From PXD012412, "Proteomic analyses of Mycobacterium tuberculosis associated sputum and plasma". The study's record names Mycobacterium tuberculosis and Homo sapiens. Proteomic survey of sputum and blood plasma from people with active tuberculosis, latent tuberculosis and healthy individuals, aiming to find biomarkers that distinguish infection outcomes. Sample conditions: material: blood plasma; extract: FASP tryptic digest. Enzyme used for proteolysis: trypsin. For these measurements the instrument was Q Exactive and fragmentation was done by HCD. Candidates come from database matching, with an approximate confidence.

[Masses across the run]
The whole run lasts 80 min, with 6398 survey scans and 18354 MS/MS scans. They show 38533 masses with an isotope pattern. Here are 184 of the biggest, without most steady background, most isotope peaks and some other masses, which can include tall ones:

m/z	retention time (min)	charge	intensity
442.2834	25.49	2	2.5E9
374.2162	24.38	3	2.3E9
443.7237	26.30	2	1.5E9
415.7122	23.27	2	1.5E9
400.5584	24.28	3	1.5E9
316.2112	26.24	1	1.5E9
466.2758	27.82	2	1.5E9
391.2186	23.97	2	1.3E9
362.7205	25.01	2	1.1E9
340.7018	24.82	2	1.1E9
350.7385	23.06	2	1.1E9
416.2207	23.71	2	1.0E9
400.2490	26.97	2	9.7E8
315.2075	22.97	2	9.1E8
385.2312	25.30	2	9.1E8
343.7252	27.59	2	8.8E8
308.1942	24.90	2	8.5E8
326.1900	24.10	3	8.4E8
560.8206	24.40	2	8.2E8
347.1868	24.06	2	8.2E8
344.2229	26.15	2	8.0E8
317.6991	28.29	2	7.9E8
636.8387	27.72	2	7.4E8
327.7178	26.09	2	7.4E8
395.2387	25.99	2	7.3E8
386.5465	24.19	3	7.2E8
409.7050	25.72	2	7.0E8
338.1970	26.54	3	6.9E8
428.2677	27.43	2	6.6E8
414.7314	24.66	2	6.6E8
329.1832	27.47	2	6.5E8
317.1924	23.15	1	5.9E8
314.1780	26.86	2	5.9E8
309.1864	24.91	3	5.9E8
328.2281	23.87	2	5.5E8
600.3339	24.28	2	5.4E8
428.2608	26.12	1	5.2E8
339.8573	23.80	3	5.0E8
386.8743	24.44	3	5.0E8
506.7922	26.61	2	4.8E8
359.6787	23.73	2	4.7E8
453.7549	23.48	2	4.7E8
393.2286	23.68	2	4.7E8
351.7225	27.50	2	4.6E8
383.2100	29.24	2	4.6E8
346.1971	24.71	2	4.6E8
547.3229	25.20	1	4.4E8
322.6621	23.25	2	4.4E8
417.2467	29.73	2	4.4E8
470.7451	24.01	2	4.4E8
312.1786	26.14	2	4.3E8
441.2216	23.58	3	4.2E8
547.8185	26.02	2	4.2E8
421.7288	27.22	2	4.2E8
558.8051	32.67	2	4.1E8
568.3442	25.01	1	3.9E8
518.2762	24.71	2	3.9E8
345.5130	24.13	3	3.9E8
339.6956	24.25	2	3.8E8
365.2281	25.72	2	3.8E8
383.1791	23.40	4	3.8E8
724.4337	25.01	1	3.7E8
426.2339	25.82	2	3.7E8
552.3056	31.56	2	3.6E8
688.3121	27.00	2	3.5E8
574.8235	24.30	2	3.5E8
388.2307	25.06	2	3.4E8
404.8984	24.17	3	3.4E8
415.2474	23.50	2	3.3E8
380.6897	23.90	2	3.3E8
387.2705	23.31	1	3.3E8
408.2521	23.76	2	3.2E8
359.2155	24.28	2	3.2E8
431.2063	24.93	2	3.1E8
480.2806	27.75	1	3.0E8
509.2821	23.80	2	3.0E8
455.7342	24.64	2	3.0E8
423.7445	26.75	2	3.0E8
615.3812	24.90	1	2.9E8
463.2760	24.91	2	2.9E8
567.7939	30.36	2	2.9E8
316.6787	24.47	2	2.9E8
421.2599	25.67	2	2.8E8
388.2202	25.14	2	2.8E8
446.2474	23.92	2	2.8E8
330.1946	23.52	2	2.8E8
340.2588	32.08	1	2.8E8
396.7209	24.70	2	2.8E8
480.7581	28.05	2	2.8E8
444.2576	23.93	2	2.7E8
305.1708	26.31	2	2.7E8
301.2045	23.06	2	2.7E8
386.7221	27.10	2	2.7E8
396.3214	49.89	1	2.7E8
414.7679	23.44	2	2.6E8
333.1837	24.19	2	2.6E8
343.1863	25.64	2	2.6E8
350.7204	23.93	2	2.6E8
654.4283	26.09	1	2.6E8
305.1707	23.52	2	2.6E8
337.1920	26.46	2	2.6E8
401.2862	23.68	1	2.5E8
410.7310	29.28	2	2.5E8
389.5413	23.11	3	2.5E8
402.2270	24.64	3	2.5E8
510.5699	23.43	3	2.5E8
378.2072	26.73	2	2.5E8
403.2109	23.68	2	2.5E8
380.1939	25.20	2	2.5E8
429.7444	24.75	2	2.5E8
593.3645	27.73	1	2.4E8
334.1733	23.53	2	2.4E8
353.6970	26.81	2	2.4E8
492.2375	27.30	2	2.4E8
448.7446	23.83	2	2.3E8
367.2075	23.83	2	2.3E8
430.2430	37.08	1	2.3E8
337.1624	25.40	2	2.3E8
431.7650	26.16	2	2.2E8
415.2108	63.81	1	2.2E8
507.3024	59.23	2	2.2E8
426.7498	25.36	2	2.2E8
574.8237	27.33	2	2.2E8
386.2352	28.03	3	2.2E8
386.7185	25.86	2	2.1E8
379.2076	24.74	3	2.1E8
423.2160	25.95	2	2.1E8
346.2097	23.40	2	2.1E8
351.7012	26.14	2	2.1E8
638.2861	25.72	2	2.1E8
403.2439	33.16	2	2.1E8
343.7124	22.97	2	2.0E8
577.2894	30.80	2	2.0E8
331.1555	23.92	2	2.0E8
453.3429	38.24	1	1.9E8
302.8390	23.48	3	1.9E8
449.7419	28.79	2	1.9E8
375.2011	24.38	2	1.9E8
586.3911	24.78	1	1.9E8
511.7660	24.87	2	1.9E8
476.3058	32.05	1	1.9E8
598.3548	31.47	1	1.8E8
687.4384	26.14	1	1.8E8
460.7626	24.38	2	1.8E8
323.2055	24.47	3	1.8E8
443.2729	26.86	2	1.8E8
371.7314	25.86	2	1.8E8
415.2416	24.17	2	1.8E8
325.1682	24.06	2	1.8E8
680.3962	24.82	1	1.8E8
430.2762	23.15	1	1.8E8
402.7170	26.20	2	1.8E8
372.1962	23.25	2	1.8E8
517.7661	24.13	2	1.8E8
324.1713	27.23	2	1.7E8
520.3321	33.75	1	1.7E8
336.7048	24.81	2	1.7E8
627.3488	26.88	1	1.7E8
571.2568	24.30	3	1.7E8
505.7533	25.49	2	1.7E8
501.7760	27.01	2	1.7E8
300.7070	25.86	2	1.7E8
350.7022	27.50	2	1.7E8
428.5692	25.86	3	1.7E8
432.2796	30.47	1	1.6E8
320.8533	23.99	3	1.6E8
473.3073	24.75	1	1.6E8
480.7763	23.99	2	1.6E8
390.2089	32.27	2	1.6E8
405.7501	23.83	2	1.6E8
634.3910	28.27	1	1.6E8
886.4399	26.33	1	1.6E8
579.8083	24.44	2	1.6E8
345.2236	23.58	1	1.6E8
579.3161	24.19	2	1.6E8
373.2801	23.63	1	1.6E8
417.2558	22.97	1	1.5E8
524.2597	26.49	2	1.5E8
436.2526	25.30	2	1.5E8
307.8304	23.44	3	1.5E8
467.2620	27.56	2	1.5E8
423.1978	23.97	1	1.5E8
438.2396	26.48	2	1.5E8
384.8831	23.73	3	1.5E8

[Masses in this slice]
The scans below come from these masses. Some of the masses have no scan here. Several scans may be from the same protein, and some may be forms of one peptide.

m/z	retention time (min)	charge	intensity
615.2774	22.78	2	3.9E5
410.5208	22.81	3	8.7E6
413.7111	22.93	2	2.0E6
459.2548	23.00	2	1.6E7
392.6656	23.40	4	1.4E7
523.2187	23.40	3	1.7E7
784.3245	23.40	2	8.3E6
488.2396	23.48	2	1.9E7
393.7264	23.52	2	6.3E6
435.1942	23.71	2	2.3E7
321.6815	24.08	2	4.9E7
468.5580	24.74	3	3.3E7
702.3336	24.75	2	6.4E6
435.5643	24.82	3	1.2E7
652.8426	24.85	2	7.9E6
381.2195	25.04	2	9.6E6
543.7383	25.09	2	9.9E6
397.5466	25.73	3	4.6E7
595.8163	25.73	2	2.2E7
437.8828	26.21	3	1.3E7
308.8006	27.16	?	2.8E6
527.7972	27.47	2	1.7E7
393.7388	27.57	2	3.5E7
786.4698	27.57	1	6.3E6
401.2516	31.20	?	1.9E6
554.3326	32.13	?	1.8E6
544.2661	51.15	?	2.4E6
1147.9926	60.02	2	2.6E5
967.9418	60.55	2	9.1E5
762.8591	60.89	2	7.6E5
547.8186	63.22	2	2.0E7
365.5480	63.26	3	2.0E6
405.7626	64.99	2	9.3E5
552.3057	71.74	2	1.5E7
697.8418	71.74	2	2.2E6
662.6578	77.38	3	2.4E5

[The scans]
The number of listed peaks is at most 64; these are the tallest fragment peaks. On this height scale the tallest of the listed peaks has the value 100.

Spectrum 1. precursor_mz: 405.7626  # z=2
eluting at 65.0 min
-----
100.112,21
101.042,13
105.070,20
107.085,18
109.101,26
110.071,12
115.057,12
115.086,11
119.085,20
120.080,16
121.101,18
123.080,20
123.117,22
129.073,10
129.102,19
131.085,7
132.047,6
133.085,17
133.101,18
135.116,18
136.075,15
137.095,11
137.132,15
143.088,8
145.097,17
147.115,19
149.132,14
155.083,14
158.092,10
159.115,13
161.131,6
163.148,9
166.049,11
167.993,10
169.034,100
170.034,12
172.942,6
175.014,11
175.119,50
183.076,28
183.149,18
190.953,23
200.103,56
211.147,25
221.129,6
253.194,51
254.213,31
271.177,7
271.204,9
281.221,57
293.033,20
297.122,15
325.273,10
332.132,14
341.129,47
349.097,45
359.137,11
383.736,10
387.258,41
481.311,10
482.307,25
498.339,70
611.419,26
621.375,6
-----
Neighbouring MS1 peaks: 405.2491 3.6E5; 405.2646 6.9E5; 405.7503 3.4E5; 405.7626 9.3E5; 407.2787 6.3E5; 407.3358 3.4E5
Annotated peaks:
y1-NH3: 158.092
y1: 175.119
b2-NH3: 183.076
b2: 200.103
y2-NH3: 271.177
y4-NH3: 481.311
y4: 498.339
y5: 611.419
Likeliest peptide: AQIPILR
Confidence: possible
Source protein: Apolipoprotein B-100 (APOB, P04114), if the peptide is right

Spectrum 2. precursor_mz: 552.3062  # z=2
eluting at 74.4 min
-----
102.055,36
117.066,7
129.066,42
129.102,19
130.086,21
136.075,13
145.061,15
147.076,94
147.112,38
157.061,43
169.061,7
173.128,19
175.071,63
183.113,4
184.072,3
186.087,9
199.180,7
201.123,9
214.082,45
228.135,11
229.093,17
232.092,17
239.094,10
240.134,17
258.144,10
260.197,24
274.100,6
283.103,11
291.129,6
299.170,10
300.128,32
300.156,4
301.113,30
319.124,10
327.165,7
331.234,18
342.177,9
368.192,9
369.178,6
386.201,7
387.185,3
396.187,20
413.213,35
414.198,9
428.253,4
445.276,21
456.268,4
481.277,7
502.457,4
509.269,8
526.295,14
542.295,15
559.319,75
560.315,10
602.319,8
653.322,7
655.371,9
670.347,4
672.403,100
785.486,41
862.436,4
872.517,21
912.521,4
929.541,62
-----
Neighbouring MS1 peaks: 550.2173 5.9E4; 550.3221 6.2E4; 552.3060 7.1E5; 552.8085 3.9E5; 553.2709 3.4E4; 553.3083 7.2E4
Annotated peaks:
internal-SG-CO: 117.066
y1-H2O: 129.102
y1-NH3: 130.086
internal-SG: 145.061
a2: 147.076
y1: 147.112
b2-H2O: 157.061
internal-SL-CO: 173.128
b2: 175.071
internal-SL-H2O: 183.113
internal-NA: 186.087
internal-SL: 201.123
b3-H2O: 214.082
internal-LN: 228.135
internal-NN: 229.093
b3: 232.092
internal-GSL-H2O: 240.134
internal-GSL: 258.144
y2: 260.197
a4: 291.129
internal-NAI: 299.170
internal-NNA: 300.128
b4-H2O: 301.113
b4: 319.124
y3: 331.234
internal-LNN: 342.177
internal-LNNA: 413.213
b5-H2O: 414.198
y4-NH3: 428.253
y4: 445.276
y9-H2O²⁺: 456.268
y5-NH3: 542.295
y5: 559.319
y6-NH3: 655.371
y6: 672.403
y7: 785.486
y8: 872.517
y9-NH3: 912.521
y9: 929.541
Likeliest peptide: SSGSLLNNAIK
Confidence: confident
Source protein: Alpha-2-macroglobulin (A2M, P01023) (or a close relative)

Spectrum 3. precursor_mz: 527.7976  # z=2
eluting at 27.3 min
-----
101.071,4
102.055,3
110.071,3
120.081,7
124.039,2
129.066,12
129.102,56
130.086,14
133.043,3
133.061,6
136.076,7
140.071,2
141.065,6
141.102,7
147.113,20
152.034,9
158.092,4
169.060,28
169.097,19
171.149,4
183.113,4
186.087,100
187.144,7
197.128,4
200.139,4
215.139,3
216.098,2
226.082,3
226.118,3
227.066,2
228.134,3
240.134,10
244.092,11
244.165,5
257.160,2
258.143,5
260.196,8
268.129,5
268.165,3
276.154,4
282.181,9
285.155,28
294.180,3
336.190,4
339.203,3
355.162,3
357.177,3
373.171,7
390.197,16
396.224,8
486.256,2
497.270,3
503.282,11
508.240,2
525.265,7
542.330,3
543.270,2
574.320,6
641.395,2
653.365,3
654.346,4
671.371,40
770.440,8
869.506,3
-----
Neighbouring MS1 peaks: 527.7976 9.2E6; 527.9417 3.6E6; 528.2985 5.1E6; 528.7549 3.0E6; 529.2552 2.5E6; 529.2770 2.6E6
Annotated peaks:
imm(Q): 101.071
imm(E): 102.055
y1-H2O: 129.102
y1-NH3: 130.086
internal-PA-CO: 141.102
y1: 147.113
a2: 158.092
b2-NH3: 169.060
internal-PA: 169.097
b2: 186.087
internal-VP: 197.128
internal-QV-CO: 200.139
internal-NE-CO: 216.098
internal-NE-H2O: 226.082
internal-QV: 228.134
internal-NE: 244.092
a3: 257.160
y2-H2O: 258.143
b3-NH3: 268.129
internal-VPA: 268.165
y2: 276.154
internal-PAL: 282.181
b3: 285.155
y6²⁺: 336.190
internal-LNE: 357.177
y3-NH3: 373.171
y3: 390.197
internal-PALN: 396.224
y4-NH3: 486.256
y4: 503.282
internal-PALNE: 525.265
y5: 574.320
y6-H2O: 653.365
y6-NH3: 654.346
y6: 671.371
y7: 770.440
y8: 869.506
Likeliest peptide: GQVVPALNEK
Confidence: confident
Source protein: Carboxypeptidase N subunit 2 (CPN2, P22792)

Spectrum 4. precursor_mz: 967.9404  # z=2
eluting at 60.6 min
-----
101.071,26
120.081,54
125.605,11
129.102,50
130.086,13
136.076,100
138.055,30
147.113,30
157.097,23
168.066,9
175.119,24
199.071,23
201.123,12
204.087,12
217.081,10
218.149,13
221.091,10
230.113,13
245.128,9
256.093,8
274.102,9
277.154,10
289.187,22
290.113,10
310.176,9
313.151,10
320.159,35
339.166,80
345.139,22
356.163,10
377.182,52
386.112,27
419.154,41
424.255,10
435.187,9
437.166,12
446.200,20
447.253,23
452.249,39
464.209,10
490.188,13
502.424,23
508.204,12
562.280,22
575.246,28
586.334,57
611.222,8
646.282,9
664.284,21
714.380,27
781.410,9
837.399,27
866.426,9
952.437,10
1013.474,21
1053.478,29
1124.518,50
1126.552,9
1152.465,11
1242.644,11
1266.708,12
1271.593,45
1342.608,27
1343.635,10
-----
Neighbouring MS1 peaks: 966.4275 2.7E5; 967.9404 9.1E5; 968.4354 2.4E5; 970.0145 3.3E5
Annotated peaks:
imm(Q): 101.071
imm(F): 120.081
a1: 129.102
y1-NH3: 130.086
imm(Y): 136.076
y1: 147.113
b1: 157.097
internal-SE-H2O: 199.071
y2-NH3: 201.123
internal-SE: 217.081
y2: 218.149
internal-YG: 221.091
internal-SAA: 230.113
internal-GSE-H2O: 256.093
internal-GSE: 274.102
y3: 289.187
b2: 320.159
internal-GSEA: 345.139
b3: 377.182
internal-SEAF: 435.187
internal-YGSE: 437.166
b4-H2O: 446.200
y5: 447.253
b4: 464.209
y6: 562.280
b5-H2O: 575.246
b6-H2O: 646.282
b6: 664.284
y8: 837.399
y9: 952.437
y10: 1053.478
y11: 1124.518
y12: 1271.593
y13: 1342.608
Likeliest peptide: (carb)-LYGSEAFATDFQDSAAAK
Confidence: probable
Source protein: Alpha-1-antichymotrypsin (SERPINA3, P01011)

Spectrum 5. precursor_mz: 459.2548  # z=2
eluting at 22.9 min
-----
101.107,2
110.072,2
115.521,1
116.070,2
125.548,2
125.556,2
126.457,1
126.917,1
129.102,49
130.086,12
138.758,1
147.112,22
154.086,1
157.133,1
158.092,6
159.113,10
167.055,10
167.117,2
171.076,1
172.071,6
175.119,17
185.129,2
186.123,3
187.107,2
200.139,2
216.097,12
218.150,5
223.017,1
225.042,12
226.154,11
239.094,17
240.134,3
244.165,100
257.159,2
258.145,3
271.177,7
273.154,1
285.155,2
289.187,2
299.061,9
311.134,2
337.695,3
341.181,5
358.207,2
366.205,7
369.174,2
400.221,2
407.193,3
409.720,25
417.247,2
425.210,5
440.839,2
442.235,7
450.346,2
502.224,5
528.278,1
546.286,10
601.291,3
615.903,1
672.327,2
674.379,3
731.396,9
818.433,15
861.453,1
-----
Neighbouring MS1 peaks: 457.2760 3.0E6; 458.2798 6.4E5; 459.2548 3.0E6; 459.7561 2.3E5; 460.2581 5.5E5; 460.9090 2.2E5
Annotated peaks:
imm(K): 101.107
y1-H2O: 129.102
y1-NH3: 130.086
y1: 147.112
a2: 159.113
b2: 187.107
y2-H2O: 200.139
y2: 218.150
y3-H2O: 271.177
internal-SGK: 273.154
y3: 289.187
y6²⁺: 337.695
y7²⁺: 366.205
y4-NH3: 400.221
y8²⁺: 409.720
y4: 417.247
y5-H2O: 528.278
y5: 546.286
y6: 674.379
y7: 731.396
y8: 818.433
Likeliest peptide: VSGKEQAAK
Confidence: confident
Source protein: Carboxypeptidase B2 (CPB2, Q96IY4)

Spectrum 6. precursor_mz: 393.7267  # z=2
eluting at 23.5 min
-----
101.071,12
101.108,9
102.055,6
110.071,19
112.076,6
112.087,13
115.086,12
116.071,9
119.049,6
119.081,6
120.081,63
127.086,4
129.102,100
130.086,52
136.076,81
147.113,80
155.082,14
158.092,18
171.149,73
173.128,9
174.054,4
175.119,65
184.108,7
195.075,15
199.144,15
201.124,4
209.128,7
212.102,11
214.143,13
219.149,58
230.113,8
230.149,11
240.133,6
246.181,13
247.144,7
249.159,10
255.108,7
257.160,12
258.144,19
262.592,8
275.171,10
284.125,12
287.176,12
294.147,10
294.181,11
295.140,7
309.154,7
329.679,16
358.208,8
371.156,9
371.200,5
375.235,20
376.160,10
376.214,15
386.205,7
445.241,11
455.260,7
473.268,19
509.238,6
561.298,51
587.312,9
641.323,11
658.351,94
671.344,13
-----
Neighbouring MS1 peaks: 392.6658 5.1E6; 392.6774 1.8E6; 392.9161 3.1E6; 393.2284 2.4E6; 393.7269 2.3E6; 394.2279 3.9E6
Annotated peaks:
a1: 101.108
imm(E): 102.055
imm(R-NH3): 112.087
y1-NH3: 158.092
y1: 175.119
b2-NH3: 209.128
internal-PGE: 284.125
y6²⁺: 329.679
y3-NH3: 358.208
internal-PGES: 371.156
y3: 375.235
y5: 561.298
y6-NH3: 641.323
y6: 658.351
Likeliest peptide: KPGESLR
Confidence: confident
Source protein: Immunoglobulin heavy variable 5-10-1 (IGHV5-10-1, A0A0J9YXX1)

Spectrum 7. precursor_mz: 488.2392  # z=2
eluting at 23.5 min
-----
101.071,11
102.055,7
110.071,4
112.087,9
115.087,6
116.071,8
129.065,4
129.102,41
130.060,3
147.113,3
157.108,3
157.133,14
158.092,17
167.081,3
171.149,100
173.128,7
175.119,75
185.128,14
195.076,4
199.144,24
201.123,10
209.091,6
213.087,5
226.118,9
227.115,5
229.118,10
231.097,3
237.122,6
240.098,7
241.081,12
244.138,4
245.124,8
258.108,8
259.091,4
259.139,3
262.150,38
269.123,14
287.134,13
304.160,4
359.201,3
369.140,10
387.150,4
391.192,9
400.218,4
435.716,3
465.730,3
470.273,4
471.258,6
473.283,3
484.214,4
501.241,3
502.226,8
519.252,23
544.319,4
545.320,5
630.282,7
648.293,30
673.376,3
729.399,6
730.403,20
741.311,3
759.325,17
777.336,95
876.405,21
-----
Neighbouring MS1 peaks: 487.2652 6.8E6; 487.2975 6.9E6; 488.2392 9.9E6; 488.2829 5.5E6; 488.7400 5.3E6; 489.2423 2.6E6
Annotated peaks:
imm(Q): 101.071
imm(E): 102.055
imm(R-NH3): 112.087
y1-H2O: 157.108
y1-NH3: 158.092
a2: 171.149
y1: 175.119
b2: 199.144
internal-VE-CO: 201.123
internal-VE: 229.118
internal-EE-CO: 231.097
internal-EQ-H2O: 240.098
internal-EE-H2O: 241.081
y2-H2O: 244.138
y2-NH3: 245.124
internal-EQ: 258.108
internal-EE: 259.091
y2: 262.150
internal-EEQ-H2O: 369.140
internal-EEQ: 387.150
y3: 391.192
y4-H2O: 501.241
y4-NH3: 502.226
y4: 519.252
y5-H2O: 630.282
y5: 648.293
y6-H2O: 759.325
y6: 777.336
y7: 876.405
Likeliest peptide: VVEEQESR
Confidence: confident
Source protein: Complement C4-A (C4A, P0C0L4) (or a close relative)

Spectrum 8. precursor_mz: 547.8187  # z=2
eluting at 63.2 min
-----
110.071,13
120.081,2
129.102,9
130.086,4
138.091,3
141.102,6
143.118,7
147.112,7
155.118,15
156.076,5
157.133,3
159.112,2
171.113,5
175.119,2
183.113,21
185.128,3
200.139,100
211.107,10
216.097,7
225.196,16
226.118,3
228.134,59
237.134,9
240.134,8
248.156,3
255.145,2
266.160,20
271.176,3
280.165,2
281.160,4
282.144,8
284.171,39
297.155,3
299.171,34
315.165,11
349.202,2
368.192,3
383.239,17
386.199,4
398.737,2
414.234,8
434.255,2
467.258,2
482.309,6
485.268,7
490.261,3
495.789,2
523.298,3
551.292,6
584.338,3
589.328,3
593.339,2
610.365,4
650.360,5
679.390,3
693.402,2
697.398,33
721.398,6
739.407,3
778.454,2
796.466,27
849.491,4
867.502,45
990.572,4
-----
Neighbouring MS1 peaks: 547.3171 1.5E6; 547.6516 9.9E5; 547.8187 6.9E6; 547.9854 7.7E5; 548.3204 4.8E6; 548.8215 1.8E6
Annotated peaks:
imm(H): 110.071
y1-H2O: 129.102
y1-NH3: 130.086
internal-AV-CO: 143.118
y1: 147.112
internal-LA-CO: 157.133
internal-AV: 171.113
internal-LA: 185.128
a2: 200.139
b2-NH3: 211.107
internal-SQ: 216.097
b2: 228.134
internal-VH: 237.134
y2-H2O: 266.160
a3: 271.176
b3-H2O: 281.160
b3-NH3: 282.144
y2: 284.171
internal-VSQ-H2O: 297.155
b3: 299.171
internal-VSQ: 315.165
y6²⁺: 349.202
y3: 383.239
y7²⁺: 398.737
internal-VSQV: 414.234
y8²⁺: 434.255
b5-H2O: 467.258
y4: 482.309
b5: 485.268
y5-NH3: 593.339
y5: 610.365
y6-H2O: 679.390
y6: 697.398
y7-H2O: 778.454
y7: 796.466
y8-H2O: 849.491
y8: 867.502
Likeliest peptide: NLAVSQVVHK
Confidence: confident
Source protein: Alpha-1-antichymotrypsin (SERPINA3, P01011)

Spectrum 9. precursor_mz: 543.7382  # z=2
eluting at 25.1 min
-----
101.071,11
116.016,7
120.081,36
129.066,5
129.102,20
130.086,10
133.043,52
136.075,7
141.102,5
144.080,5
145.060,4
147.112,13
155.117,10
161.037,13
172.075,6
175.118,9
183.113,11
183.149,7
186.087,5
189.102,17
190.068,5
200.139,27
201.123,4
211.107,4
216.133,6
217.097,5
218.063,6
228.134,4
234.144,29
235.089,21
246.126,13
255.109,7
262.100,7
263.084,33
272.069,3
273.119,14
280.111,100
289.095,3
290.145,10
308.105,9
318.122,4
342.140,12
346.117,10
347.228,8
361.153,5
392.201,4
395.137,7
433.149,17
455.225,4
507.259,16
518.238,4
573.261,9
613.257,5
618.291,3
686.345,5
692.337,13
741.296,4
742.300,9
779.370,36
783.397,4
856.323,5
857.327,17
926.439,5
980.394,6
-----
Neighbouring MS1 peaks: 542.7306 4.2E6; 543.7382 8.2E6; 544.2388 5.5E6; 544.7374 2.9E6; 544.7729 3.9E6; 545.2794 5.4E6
Annotated peaks:
imm(Q): 101.071
imm(F): 120.081
y1-H2O: 129.102
y1-NH3: 130.086
a1: 133.043
internal-SG: 145.060
y1: 147.112
internal-IS-H2O: 183.113
internal-GQ: 186.087
internal-IS: 201.123
y2-H2O: 216.133
y2: 234.144
internal-SGQ-H2O: 255.109
internal-SGQ: 273.119
a2: 280.111
internal-QC(cam): 289.095
b2: 308.105
internal-GQC(cam): 346.117
y3: 347.228
internal-C(cam)IS: 361.153
b3: 395.137
internal-SGQC(cam): 433.149
y4: 507.259
y5-NH3: 618.291
y6: 692.337
y7: 779.370
y8: 926.439
Likeliest peptide: C(cam)FSGQC(cam)ISK
Confidence: confident
Source protein: Complement component C7 (C7, P10643)

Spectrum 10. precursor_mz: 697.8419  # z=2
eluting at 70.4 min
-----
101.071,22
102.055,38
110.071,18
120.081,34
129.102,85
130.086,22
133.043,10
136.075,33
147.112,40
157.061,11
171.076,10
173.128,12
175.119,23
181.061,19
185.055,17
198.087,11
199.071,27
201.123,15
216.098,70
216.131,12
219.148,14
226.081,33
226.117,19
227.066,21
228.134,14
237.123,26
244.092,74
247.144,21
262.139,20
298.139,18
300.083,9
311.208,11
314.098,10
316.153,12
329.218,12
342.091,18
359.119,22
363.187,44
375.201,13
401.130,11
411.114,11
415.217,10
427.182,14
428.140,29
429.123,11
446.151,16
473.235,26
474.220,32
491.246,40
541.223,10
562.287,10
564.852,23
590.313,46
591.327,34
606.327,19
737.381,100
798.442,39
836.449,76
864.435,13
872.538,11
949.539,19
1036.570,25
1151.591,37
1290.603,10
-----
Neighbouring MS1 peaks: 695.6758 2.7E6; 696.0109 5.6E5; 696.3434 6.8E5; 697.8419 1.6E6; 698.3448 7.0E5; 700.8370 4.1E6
Annotated peaks:
imm(Q): 101.071
imm(E): 102.055
imm(F): 120.081
y1-H2O: 129.102
y1-NH3: 130.086
y1: 147.112
internal-SL-CO: 173.128
internal-SL: 201.123
a2: 216.098
internal-VF-CO: 219.148
b2-H2O: 226.081
b2-NH3: 227.066
internal-VQ: 228.134
b2: 244.092
internal-VF: 247.144
y2: 262.139
b3-NH3: 342.091
b3: 359.119
y3: 363.187
internal-FVQ: 375.201
internal-DSLV: 415.217
b4-H2O: 428.140
b4-NH3: 429.123
b4: 446.151
y4-H2O: 473.235
y4-NH3: 474.220
y4: 491.246
b5-H2O: 541.223
y5: 590.313
y6: 737.381
y7: 836.449
y8: 949.539
y9: 1036.570
y10: 1151.591
Likeliest peptide: NEDSLVFVQTDK
Confidence: confident
Source protein: Alpha-2-macroglobulin (A2M, P01023)

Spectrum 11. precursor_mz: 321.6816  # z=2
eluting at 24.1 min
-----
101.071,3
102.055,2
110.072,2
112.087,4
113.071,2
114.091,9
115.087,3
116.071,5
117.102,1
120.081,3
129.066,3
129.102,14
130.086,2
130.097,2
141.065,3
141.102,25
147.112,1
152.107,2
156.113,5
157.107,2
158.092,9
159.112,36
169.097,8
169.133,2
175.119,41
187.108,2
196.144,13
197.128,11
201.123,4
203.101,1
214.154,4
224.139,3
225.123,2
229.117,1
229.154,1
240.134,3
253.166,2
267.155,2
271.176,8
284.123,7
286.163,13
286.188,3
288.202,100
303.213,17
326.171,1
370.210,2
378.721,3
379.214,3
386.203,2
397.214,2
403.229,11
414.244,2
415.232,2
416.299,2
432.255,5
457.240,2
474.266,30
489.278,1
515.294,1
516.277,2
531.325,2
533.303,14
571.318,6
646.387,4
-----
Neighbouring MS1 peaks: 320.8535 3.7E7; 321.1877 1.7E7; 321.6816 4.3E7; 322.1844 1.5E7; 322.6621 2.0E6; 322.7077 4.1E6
Annotated peaks:
imm(Q): 101.071
y1-H2O: 129.102
y1-NH3: 130.086
a2: 141.102
y1: 147.112
b2: 169.097
y2-NH3: 187.108
y6²⁺: 286.163
y5-NH3: 457.240
y5: 474.266
y6: 571.318
Likeliest peptide: APQAAGK
Confidence: possible
Competing matches: APAQAGK (unlikely)
Source protein: Obg-like ATPase 1 (OLA1, Q9NTK5), if the peptide is right

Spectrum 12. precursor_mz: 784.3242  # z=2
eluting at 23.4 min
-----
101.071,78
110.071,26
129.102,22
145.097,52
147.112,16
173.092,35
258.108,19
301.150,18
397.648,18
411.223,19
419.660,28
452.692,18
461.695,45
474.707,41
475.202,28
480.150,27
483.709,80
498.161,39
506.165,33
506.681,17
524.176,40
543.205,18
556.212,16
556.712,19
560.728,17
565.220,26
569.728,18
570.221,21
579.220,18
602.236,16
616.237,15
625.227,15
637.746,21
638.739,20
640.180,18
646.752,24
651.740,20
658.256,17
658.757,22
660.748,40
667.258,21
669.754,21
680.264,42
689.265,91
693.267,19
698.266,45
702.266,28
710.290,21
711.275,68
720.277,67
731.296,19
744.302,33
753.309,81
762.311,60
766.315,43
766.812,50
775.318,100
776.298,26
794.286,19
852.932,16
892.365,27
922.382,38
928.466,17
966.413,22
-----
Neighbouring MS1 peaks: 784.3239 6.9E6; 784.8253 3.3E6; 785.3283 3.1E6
Annotated peaks:
imm(Q): 101.071
imm(H): 110.071
y1-H2O: 129.102
a2: 145.097
y1: 147.112
b2: 173.092
b3: 301.150
y3: 411.223
y10-H2O²⁺: 560.728
y10²⁺: 569.728
b11-H2O²⁺: 570.221
b11²⁺: 579.220
b6: 640.180
b12-H2O²⁺: 651.740
b12²⁺: 660.748
b13-H2O²⁺: 702.266
b13²⁺: 711.275
parent-H2O²⁺: 775.318
y8: 928.466
Likeliest peptide: TAQEGDHGSHVYTK with a calcium ion in place of two protons (+37.947 Da) (unlocalised)
Confidence: probable
Source protein: Alpha-2-macroglobulin (A2M, P01023)

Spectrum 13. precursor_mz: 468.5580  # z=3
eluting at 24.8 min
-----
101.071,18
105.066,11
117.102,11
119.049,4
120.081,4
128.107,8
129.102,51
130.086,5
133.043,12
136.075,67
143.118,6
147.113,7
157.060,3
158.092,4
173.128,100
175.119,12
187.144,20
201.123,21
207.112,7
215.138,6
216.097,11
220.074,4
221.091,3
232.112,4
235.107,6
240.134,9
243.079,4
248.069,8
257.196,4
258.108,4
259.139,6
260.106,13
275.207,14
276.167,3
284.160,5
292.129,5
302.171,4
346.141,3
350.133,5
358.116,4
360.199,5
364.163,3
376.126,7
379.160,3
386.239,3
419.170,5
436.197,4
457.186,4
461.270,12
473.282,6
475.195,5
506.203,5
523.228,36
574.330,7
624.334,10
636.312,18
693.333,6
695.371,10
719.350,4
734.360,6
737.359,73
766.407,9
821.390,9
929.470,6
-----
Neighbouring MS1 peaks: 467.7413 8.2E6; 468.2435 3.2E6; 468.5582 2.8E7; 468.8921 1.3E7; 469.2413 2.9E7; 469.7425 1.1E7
Annotated peaks:
imm(Q): 101.071
y1-H2O: 129.102
y1-NH3: 130.086
imm(C(cam)): 133.043
imm(Y): 136.075
y1: 147.113
a2: 232.112
y2-H2O: 257.196
b2: 260.106
y2: 275.207
internal-AYG: 292.129
internal-YGE: 350.133
internal-C(cam)SQ-H2O: 358.116
internal-C(cam)SQ: 376.126
internal-SQY: 379.160
y3-H2O: 386.239
b4-H2O: 457.186
y4: 461.270
b4: 475.195
y5: 624.334
y6: 695.371
y7: 766.407
y8: 929.470
Likeliest peptide: VC(cam)SQYAAYGEKK
Confidence: confident
Source protein: Vitamin D-binding protein (GC, P02774)

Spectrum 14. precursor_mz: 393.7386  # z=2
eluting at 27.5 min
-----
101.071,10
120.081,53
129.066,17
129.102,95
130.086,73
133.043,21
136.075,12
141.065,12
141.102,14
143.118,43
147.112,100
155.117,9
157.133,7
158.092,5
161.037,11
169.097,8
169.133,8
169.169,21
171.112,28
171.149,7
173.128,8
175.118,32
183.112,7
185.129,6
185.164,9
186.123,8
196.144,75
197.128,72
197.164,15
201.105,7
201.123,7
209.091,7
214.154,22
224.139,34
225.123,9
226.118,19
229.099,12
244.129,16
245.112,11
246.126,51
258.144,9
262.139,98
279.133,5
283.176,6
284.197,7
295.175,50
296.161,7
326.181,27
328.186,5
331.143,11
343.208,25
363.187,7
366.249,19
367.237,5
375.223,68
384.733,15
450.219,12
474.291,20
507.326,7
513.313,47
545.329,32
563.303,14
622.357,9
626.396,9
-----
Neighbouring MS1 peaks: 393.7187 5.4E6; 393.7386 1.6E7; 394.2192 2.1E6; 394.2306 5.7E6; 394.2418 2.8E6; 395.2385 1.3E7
Annotated peaks:
a1: 101.071
y1-H2O: 129.102
y1-NH3: 130.086
y1: 147.112
a2: 214.154
b2-H2O: 224.139
b2-NH3: 225.123
y2-H2O: 244.129
y2-NH3: 245.112
y2: 262.139
internal-LAV: 284.197
b3-H2O: 295.175
b3-NH3: 296.161
internal-VLD: 328.186
y3: 375.223
parent-H2O²⁺: 384.733
y4: 474.291
b5-H2O: 507.326
y5: 545.329
b6-H2O: 622.357
Likeliest peptide: QLAVLDK
Confidence: confident
Source protein: Vitamin K-dependent protein S (PROS1, P07225)

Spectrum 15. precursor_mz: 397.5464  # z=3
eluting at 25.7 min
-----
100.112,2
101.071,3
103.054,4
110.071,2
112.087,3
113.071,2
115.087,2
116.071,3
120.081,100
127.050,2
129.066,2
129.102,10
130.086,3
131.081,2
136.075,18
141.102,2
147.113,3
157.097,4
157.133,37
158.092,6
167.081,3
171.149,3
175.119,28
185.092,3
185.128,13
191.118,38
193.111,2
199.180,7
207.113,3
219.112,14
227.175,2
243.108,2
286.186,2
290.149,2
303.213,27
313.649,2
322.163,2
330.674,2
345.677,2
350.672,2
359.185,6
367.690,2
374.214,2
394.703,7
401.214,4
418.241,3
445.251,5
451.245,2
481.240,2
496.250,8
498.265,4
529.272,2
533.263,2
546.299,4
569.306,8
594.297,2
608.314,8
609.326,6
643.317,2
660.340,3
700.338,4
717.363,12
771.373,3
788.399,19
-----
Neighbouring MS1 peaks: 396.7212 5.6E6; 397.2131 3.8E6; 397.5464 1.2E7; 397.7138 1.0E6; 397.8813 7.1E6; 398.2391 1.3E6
Annotated peaks:
imm(Q): 101.071
imm(R-NH3): 112.087
imm(F): 120.081
internal-AG: 129.066
internal-AL-CO: 157.133
y1-NH3: 158.092
y1: 175.119
internal-AL: 185.128
a2: 191.118
b2: 219.112
internal-NQ: 243.108
y2-NH3: 286.186
b3: 290.149
y2: 303.213
y5-NH3²⁺: 322.163
y5²⁺: 330.674
y6-NH3²⁺: 350.672
y6²⁺: 359.185
y7²⁺: 394.703
y3-NH3: 401.214
y3: 418.241
y8²⁺: 451.245
y4-NH3: 529.272
y4: 546.299
y5-NH3: 643.317
y5: 660.340
y6-NH3: 700.338
y6: 717.363
y7-NH3: 771.373
y7: 788.399
Likeliest peptide: AFALAGNQDKR
Confidence: confident
Source protein: Alpha-2-macroglobulin (A2M, P01023)

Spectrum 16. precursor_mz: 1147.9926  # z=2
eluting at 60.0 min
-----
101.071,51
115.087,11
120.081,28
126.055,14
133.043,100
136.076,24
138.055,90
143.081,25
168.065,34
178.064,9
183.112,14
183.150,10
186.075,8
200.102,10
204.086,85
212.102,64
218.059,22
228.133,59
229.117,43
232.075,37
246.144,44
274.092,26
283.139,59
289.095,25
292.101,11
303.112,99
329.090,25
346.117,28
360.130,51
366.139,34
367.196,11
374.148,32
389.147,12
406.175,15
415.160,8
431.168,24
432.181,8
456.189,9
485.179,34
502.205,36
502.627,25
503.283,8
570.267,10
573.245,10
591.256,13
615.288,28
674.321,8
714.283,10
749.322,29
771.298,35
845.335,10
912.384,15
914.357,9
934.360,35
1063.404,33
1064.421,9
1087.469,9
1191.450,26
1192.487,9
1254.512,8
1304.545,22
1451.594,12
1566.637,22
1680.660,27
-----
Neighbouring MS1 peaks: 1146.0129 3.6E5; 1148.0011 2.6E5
Annotated peaks:
imm(Q): 101.071
a2: 115.087
imm(F): 120.081
imm(C(cam)): 133.043
imm(Y): 136.076
b2: 143.081
y2-H2O: 228.133
y2-NH3: 229.117
y2: 246.144
b3: 303.112
internal-QGC(cam): 346.117
internal-C(cam)AQ: 360.130
b4: 374.148
y3-NH3: 389.147
y3: 406.175
internal-AC(cam)AQ: 431.168
b5-NH3: 485.179
b5: 502.205
y5: 591.256
b6: 615.288
y7: 749.322
y8: 912.384
y9: 1063.404
b10-NH3: 1087.469
y10: 1191.450
y11: 1304.545
y13: 1566.637
y14: 1680.660
Likeliest peptide: AAC(cam)AQLNDFLQEYGTQGC(cam)QV and a sodium ion in place of a proton (+21.982 Da), position not fixed by the fragments
Confidence: probable
Source protein: Complement C4-A (C4A, P0C0L4) (or a close relative)

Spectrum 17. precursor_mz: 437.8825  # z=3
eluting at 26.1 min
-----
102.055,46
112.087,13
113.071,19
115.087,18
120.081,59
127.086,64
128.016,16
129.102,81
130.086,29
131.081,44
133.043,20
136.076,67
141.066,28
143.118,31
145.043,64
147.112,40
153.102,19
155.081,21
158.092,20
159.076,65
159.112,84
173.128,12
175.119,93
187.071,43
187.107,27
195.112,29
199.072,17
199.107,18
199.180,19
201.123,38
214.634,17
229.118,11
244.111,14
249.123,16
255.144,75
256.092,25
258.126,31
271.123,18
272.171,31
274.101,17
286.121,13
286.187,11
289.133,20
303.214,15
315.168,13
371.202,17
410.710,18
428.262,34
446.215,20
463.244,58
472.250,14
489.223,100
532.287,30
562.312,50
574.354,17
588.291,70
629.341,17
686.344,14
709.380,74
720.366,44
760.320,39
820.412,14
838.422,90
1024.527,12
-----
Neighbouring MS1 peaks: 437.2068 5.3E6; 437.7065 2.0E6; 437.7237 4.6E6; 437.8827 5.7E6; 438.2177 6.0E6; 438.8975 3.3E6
Annotated peaks:
imm(E): 102.055
imm(R-NH3): 112.087
imm(F): 120.081
a2: 131.081
imm(C(cam)): 133.043
b2-H2O: 141.066
y1-NH3: 158.092
b2: 159.076
y1: 175.119
internal-GES-H2O: 256.092
internal-GES: 274.101
y2-NH3: 286.187
y2: 303.214
y6-H2O²⁺: 410.710
y3-NH3: 446.215
y3: 463.244
y4: 562.312
y5: 709.380
y6-H2O: 820.412
y6: 838.422
y8: 1024.527
Likeliest peptide: TGESVEFVC(cam)KR
Confidence: confident
Source protein: Complement factor H (CFH, P08603)

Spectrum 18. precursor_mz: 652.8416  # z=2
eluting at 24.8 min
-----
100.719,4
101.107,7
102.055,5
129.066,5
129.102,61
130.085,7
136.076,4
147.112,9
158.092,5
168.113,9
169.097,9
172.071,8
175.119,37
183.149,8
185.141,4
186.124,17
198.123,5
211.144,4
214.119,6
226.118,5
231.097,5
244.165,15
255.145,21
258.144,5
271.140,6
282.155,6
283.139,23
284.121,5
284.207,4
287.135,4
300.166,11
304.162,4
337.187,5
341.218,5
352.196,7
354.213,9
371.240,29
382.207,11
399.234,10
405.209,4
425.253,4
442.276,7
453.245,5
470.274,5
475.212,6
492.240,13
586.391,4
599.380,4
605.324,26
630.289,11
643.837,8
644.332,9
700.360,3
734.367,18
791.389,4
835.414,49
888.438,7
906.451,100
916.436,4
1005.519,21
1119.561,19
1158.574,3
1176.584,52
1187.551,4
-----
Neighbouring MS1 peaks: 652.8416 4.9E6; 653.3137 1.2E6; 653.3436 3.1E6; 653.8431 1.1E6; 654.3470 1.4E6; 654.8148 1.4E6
Annotated peaks:
a1: 101.107
imm(E): 102.055
y1-NH3: 158.092
b2-H2O: 168.113
b2-NH3: 169.097
internal-GN: 172.071
y1: 175.119
b2: 186.124
internal-NV: 214.119
internal-TE: 231.097
internal-GNV: 271.140
b3-H2O: 282.155
b3-NH3: 283.139
y2-NH3: 287.135
b3: 300.166
y2: 304.162
a4: 371.240
b4-NH3: 382.207
b4: 399.234
y3: 405.209
a5: 442.276
b5-NH3: 453.245
b5: 470.274
y4-NH3: 475.212
y4: 492.240
y5: 605.324
parent-H2O²⁺: 643.837
parent-NH3²⁺: 644.332
b7: 700.360
y6: 734.367
y7: 835.414
y8-H2O: 888.438
y8: 906.451
y9: 1005.519
y10: 1119.561
y11-H2O: 1158.574
y11: 1176.584
Likeliest peptide: KGNVATEISTER
Confidence: confident
Source protein: Apolipoprotein B-100 (APOB, P04114)

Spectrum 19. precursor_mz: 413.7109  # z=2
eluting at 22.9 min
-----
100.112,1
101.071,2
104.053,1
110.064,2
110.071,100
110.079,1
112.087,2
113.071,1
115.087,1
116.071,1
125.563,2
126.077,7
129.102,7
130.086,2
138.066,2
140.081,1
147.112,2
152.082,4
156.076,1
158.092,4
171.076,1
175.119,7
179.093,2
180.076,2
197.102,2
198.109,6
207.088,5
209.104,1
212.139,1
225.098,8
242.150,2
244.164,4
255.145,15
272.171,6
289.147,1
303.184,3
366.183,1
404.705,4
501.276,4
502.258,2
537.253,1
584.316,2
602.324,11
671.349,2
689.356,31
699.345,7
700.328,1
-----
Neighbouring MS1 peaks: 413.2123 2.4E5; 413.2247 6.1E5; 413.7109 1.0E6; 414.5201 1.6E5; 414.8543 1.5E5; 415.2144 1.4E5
Annotated peaks:
imm(Q): 101.071
imm(H): 110.071
imm(R-NH3): 112.087
y1-NH3: 158.092
y1: 175.119
a2: 197.102
b2-H2O: 207.088
b2: 225.098
y2-NH3: 255.145
y2: 272.171
parent-H2O²⁺: 404.705
y4: 501.276
y5-H2O: 584.316
y5: 602.324
y6-H2O: 671.349
y6: 689.356
Likeliest peptide: HSTTQPR
Confidence: confident
Source protein: Immunoglobulin epsilon heavy chain (P0DOX4) (or a close relative)

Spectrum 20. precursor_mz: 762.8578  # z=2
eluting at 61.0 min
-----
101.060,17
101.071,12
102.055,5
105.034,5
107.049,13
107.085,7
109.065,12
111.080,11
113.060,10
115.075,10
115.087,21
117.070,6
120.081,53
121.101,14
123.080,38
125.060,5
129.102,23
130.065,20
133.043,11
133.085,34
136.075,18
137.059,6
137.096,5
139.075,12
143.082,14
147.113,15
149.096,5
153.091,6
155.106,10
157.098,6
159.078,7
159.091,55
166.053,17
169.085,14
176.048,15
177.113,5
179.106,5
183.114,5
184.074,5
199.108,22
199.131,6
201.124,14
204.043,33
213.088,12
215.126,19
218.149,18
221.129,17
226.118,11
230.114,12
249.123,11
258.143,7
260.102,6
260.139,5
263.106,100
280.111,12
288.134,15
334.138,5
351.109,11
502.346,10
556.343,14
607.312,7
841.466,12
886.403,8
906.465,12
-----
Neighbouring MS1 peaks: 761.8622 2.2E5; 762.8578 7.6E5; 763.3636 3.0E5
Annotated peaks:
imm(E): 102.055
imm(F): 120.081
y1-H2O: 129.102
imm(C(cam)): 133.043
y1: 147.113
a1: 176.048
y2-NH3: 201.124
b1: 204.043
y2: 218.149
b2: 351.109
y6: 556.343
y9: 841.466
Likeliest peptide: (carb)-C(cam)FEGFGIDGPAIAK
Confidence: possible
Source protein: Complement factor H (CFH, P08603), if the peptide is right

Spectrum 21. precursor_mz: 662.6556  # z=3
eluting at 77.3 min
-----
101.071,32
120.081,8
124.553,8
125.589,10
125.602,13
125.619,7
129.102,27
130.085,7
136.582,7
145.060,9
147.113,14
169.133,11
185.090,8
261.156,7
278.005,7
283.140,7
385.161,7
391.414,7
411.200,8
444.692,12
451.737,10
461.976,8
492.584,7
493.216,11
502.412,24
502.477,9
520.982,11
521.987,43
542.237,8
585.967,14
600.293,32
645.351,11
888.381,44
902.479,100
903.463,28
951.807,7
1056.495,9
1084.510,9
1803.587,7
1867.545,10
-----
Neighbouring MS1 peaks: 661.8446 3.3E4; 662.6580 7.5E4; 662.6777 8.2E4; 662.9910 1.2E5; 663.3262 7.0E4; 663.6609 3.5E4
Annotated peaks:
imm(Q): 101.071
y1-H2O: 129.102
y1-NH3: 130.085
b2: 145.060
y1: 147.113
internal-PGQ: 283.140
internal-PGQQ: 411.200
b8²⁺: 444.692
y8²⁺: 451.737
b9²⁺: 493.216
internal-PGQQM: 542.237
b8: 888.381
y8: 902.479
b10: 1084.510
Likeliest peptide: SGQSEDRQPVPGQQMTLK
Confidence: possible
Source protein: Complement C3 (C3, P01024), if the peptide is right

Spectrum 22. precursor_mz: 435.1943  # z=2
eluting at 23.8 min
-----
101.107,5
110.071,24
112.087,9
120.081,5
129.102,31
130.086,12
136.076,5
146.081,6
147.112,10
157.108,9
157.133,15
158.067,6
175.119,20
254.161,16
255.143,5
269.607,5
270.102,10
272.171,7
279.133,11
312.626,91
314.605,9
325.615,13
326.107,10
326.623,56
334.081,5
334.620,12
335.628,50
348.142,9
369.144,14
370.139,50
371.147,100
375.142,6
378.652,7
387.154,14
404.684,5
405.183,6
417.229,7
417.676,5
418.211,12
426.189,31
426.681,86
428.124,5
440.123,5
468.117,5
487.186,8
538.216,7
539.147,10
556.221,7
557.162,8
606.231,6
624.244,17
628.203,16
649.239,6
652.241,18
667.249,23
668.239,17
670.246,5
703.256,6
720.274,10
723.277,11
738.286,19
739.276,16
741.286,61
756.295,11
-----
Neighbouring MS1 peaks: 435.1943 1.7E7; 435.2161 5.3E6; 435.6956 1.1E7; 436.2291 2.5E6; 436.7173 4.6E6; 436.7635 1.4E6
Annotated peaks:
imm(K): 101.107
imm(H): 110.071
y1-H2O: 129.102
y1-NH3: 130.086
imm(Y): 136.076
y1: 147.112
a2: 157.133
b5²⁺: 326.623
y5-NH3²⁺: 334.620
y6-NH3²⁺: 370.139
y6²⁺: 378.652
parent-H2O²⁺: 426.189
parent-NH3²⁺: 426.681
internal-E(ca)YH: 468.117
a5: 624.244
b5: 652.241
y5-H2O: 667.249
y5-NH3: 668.239
b6: 723.277
y6-H2O: 738.286
y6-NH3: 739.276
y6: 756.295
Likeliest peptide: LAEYHAK with a calcium ion in place of two protons (+37.947 Da); the site is not settled
Confidence: likely
Source protein: Apolipoprotein A-I (APOA1, P02647), if the peptide is right

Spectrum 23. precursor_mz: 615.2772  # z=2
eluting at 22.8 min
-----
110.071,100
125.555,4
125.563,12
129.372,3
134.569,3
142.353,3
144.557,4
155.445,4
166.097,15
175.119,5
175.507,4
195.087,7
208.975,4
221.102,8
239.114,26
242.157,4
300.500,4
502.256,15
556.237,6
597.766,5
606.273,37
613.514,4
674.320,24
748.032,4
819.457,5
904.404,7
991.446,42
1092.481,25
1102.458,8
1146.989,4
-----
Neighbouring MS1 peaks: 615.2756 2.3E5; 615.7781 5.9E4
Annotated peaks:
imm(H): 110.071
y1: 175.119
b2-H2O: 221.102
b2: 239.114
b5: 556.237
parent-H2O²⁺: 606.273
y6: 674.320
y8: 904.404
y9: 991.446
y10: 1092.481
Likeliest peptide: HTSTEHTSSSR
Confidence: confident
Source protein: Complement component C7 (C7, P10643)

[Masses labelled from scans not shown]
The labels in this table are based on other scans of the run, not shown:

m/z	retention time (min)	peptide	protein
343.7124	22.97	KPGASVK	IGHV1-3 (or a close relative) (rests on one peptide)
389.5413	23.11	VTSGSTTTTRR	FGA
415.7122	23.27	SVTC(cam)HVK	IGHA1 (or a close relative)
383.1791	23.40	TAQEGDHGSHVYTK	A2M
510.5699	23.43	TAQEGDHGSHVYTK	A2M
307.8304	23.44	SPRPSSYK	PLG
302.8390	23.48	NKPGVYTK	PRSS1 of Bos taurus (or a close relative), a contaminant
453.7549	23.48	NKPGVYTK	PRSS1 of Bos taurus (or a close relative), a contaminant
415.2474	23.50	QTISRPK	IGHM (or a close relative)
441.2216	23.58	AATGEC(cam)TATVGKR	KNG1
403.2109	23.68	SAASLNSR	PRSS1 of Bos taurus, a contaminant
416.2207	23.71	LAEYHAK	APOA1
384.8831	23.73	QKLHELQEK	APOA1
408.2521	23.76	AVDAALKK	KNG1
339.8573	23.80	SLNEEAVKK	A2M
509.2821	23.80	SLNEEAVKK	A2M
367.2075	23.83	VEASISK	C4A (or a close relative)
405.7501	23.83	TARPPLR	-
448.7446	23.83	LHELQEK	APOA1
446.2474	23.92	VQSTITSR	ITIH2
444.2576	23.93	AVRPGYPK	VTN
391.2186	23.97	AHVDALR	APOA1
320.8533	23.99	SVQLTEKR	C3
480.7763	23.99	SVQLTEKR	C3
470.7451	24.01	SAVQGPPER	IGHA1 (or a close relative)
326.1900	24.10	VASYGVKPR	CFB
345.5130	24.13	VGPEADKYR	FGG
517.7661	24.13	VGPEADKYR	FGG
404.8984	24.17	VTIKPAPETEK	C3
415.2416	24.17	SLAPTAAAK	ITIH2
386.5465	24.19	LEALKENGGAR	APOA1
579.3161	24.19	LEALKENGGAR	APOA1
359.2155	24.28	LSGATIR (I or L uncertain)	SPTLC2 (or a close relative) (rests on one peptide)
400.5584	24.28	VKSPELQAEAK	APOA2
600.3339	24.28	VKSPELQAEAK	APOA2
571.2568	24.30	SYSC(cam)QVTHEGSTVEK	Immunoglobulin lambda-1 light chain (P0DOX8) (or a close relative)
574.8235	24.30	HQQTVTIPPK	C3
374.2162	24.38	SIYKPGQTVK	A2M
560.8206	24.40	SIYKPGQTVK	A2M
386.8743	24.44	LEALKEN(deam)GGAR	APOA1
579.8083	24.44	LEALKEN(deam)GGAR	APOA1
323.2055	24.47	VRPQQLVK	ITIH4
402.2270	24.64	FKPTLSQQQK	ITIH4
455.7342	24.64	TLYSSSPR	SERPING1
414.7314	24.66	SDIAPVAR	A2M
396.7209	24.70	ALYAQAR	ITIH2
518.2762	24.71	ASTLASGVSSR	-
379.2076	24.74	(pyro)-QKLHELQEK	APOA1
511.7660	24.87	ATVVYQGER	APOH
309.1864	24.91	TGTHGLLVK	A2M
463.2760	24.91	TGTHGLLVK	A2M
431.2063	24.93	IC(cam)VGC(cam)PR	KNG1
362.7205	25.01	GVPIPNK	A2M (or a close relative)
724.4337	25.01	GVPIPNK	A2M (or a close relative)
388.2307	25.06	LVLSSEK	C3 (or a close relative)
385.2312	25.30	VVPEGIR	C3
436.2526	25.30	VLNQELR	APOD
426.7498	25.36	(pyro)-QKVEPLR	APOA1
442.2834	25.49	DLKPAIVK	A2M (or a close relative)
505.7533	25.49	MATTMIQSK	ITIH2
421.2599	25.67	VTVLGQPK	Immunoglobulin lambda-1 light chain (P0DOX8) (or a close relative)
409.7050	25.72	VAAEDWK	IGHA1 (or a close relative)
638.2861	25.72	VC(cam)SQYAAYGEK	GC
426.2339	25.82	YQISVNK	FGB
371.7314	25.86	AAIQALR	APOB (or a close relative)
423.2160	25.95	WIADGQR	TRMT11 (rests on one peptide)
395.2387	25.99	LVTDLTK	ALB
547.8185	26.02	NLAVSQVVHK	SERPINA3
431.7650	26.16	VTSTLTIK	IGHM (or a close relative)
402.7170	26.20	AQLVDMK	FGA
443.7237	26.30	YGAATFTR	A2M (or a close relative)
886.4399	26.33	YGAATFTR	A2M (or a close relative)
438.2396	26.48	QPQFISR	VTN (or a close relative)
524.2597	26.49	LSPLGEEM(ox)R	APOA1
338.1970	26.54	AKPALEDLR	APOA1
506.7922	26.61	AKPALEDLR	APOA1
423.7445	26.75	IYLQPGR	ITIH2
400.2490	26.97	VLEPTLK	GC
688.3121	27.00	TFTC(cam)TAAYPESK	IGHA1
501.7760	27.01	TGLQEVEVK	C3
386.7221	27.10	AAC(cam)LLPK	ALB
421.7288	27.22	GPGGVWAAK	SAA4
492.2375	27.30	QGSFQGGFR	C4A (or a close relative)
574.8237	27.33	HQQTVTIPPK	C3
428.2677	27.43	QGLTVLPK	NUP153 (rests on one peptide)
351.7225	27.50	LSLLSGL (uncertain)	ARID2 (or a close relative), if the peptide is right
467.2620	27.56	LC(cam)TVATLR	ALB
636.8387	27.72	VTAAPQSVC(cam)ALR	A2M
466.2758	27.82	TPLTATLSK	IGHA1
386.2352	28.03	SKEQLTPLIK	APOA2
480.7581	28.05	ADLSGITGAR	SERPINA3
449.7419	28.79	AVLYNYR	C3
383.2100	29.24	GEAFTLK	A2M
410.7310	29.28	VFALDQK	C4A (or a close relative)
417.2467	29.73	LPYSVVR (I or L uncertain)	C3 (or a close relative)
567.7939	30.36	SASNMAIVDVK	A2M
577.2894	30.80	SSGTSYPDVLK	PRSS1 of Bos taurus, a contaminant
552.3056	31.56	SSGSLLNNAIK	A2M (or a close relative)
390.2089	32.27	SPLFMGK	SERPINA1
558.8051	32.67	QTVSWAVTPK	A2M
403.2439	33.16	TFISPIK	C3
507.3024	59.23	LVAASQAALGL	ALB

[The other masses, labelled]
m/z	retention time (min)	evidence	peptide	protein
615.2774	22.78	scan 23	HTSTEHTSSSR	C7
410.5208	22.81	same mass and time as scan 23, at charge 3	HTSTEHTSSSR	C7
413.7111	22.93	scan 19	HSTTQPR	Immunoglobulin epsilon heavy chain (P0DOX4) (or a close relative)
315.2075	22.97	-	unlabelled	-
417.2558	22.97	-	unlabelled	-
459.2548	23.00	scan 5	VSGKEQAAK	CPB2
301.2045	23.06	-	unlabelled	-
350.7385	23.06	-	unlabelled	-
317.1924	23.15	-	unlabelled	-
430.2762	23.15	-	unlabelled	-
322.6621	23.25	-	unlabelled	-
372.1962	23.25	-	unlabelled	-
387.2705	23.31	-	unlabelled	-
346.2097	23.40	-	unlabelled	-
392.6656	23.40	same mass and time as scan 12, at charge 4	TAQEGDHGSHVYTK with a calcium ion in place of two protons (+37.947 Da); the site is not settled	A2M
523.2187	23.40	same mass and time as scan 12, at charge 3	TAQEGDHGSHVYTK + a calcium ion in place of two protons (+37.947 Da) (site open)	A2M
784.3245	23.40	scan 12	TAQEGDHGSHVYTK + a calcium ion in place of two protons (+37.947 Da) (site open)	A2M
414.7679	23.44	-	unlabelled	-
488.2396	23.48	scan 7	VVEEQESR	C4A (or a close relative)
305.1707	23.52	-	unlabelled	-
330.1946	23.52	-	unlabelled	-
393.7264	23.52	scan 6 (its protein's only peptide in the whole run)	KPGESLR	IGHV5-10-1 (rests on one peptide)
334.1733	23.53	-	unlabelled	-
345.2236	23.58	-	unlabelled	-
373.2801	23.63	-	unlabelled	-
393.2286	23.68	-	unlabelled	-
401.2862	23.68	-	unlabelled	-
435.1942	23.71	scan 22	LAEYHAK, carrying a calcium ion in place of two protons (+37.947 Da) at an undetermined site (uncertain)	APOA1, if the peptide is right
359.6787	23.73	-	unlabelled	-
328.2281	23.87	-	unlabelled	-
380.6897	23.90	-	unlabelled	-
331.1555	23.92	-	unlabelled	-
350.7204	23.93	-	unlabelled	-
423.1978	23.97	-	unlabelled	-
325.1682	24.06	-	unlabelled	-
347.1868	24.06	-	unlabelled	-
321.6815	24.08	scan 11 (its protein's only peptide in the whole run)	APQAAGK (only a guess)	OLA1, if the peptide is right (rests on one peptide)
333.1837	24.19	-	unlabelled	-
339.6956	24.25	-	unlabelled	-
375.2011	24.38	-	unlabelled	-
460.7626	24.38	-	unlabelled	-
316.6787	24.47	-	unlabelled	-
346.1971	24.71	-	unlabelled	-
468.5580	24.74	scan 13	VC(cam)SQYAAYGEKK	GC
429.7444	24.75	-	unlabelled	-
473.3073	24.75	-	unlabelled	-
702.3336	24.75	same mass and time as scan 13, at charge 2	VC(cam)SQYAAYGEKK	GC
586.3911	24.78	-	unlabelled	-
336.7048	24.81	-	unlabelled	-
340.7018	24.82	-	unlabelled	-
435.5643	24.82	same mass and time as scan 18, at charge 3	KGNVATEISTER	APOB
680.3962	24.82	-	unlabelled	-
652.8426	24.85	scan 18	KGNVATEISTER	APOB
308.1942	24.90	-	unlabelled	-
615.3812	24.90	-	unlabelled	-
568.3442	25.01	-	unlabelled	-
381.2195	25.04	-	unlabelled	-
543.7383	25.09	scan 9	C(cam)FSGQC(cam)ISK	C7
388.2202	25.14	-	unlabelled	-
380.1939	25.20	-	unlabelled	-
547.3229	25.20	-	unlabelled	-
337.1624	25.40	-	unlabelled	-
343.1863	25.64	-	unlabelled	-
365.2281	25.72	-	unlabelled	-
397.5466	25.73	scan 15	AFALAGNQDKR	A2M
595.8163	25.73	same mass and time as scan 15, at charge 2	AFALAGNQDKR	A2M
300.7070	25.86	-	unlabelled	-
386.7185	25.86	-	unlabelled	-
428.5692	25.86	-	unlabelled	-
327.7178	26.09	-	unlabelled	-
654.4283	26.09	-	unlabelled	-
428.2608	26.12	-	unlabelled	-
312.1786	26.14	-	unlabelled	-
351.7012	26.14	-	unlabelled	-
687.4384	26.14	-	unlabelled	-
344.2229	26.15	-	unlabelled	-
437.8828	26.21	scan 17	TGESVEFVC(cam)KR	CFH
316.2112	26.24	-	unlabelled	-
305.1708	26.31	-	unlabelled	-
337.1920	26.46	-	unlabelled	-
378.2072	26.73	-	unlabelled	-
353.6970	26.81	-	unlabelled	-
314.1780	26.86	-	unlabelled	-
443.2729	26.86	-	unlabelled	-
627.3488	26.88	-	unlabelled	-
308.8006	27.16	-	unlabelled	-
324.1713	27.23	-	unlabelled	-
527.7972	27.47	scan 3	GQVVPALNEK	CPN2
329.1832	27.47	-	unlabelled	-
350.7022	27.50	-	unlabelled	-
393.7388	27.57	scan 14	QLAVLDK	PROS1
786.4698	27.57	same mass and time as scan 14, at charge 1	QLAVLDK	PROS1
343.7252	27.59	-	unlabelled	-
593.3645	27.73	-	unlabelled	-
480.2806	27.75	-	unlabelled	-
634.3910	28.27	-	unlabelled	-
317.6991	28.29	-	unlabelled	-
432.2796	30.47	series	probably a PEG-type polymer or detergent, one of a series with steps of C2H4O	-
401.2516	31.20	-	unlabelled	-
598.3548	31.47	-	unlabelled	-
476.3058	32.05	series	probably a PEG-type polymer or detergent, one of a series with steps of C2H4O	-
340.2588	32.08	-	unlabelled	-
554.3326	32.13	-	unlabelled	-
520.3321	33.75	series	probably a PEG-type polymer or detergent, one of a series with steps of C2H4O	-
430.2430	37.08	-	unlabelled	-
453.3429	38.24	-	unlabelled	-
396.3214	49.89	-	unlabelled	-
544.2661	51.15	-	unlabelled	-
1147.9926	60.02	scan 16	AAC(cam)AQLNDFLQEYGTQGC(cam)QV with a sodium ion in place of a proton (+21.982 Da); the site is not settled	C4A (or a close relative)
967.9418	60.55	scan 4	(carb)-LYGSEAFATDFQDSAAAK	SERPINA3
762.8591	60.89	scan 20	(carb)-C(cam)FEGFGIDGPAIAK (only a guess)	CFH, if the peptide is right
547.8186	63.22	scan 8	NLAVSQVVHK	SERPINA3
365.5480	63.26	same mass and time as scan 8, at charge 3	NLAVSQVVHK	SERPINA3
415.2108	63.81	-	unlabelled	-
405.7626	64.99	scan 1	AQIPILR (uncertain)	APOB, if the peptide is right
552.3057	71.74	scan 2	SSGSLLNNAIK	A2M (or a close relative)
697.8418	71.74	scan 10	NEDSLVFVQTDK	A2M
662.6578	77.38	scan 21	SGQSEDRQPVPGQQMTLK (uncertain)	C3, if the peptide is right

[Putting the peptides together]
- Scans 2, 10, 12 and 15: 4 peptides of Alpha-2-macroglobulin (A2M, P01023). These scans cover residues 124-135, 1082-1092, 1134-1147 and 1153-1163 of its 1474 residues. 1 of the peptides could also come from a close relative.
- Scans 4 and 8: 2 peptides of Alpha-1-antichymotrypsin (SERPINA3, P01011). These scans cover residues 160-177 and 351-360 of its 423 residues.
- Scans 7 and 16: 2 peptides of Complement C4-A (C4A, P0C0L4). These scans cover residues 1458-1465 and 1725-1744 of its 1744 residues. Each could also come from a close relative.
- Scans 9 and 23: 2 peptides of Complement component C7 (C7, P10643). These scans cover residues 91-99 and 210-220 of its 843 residues.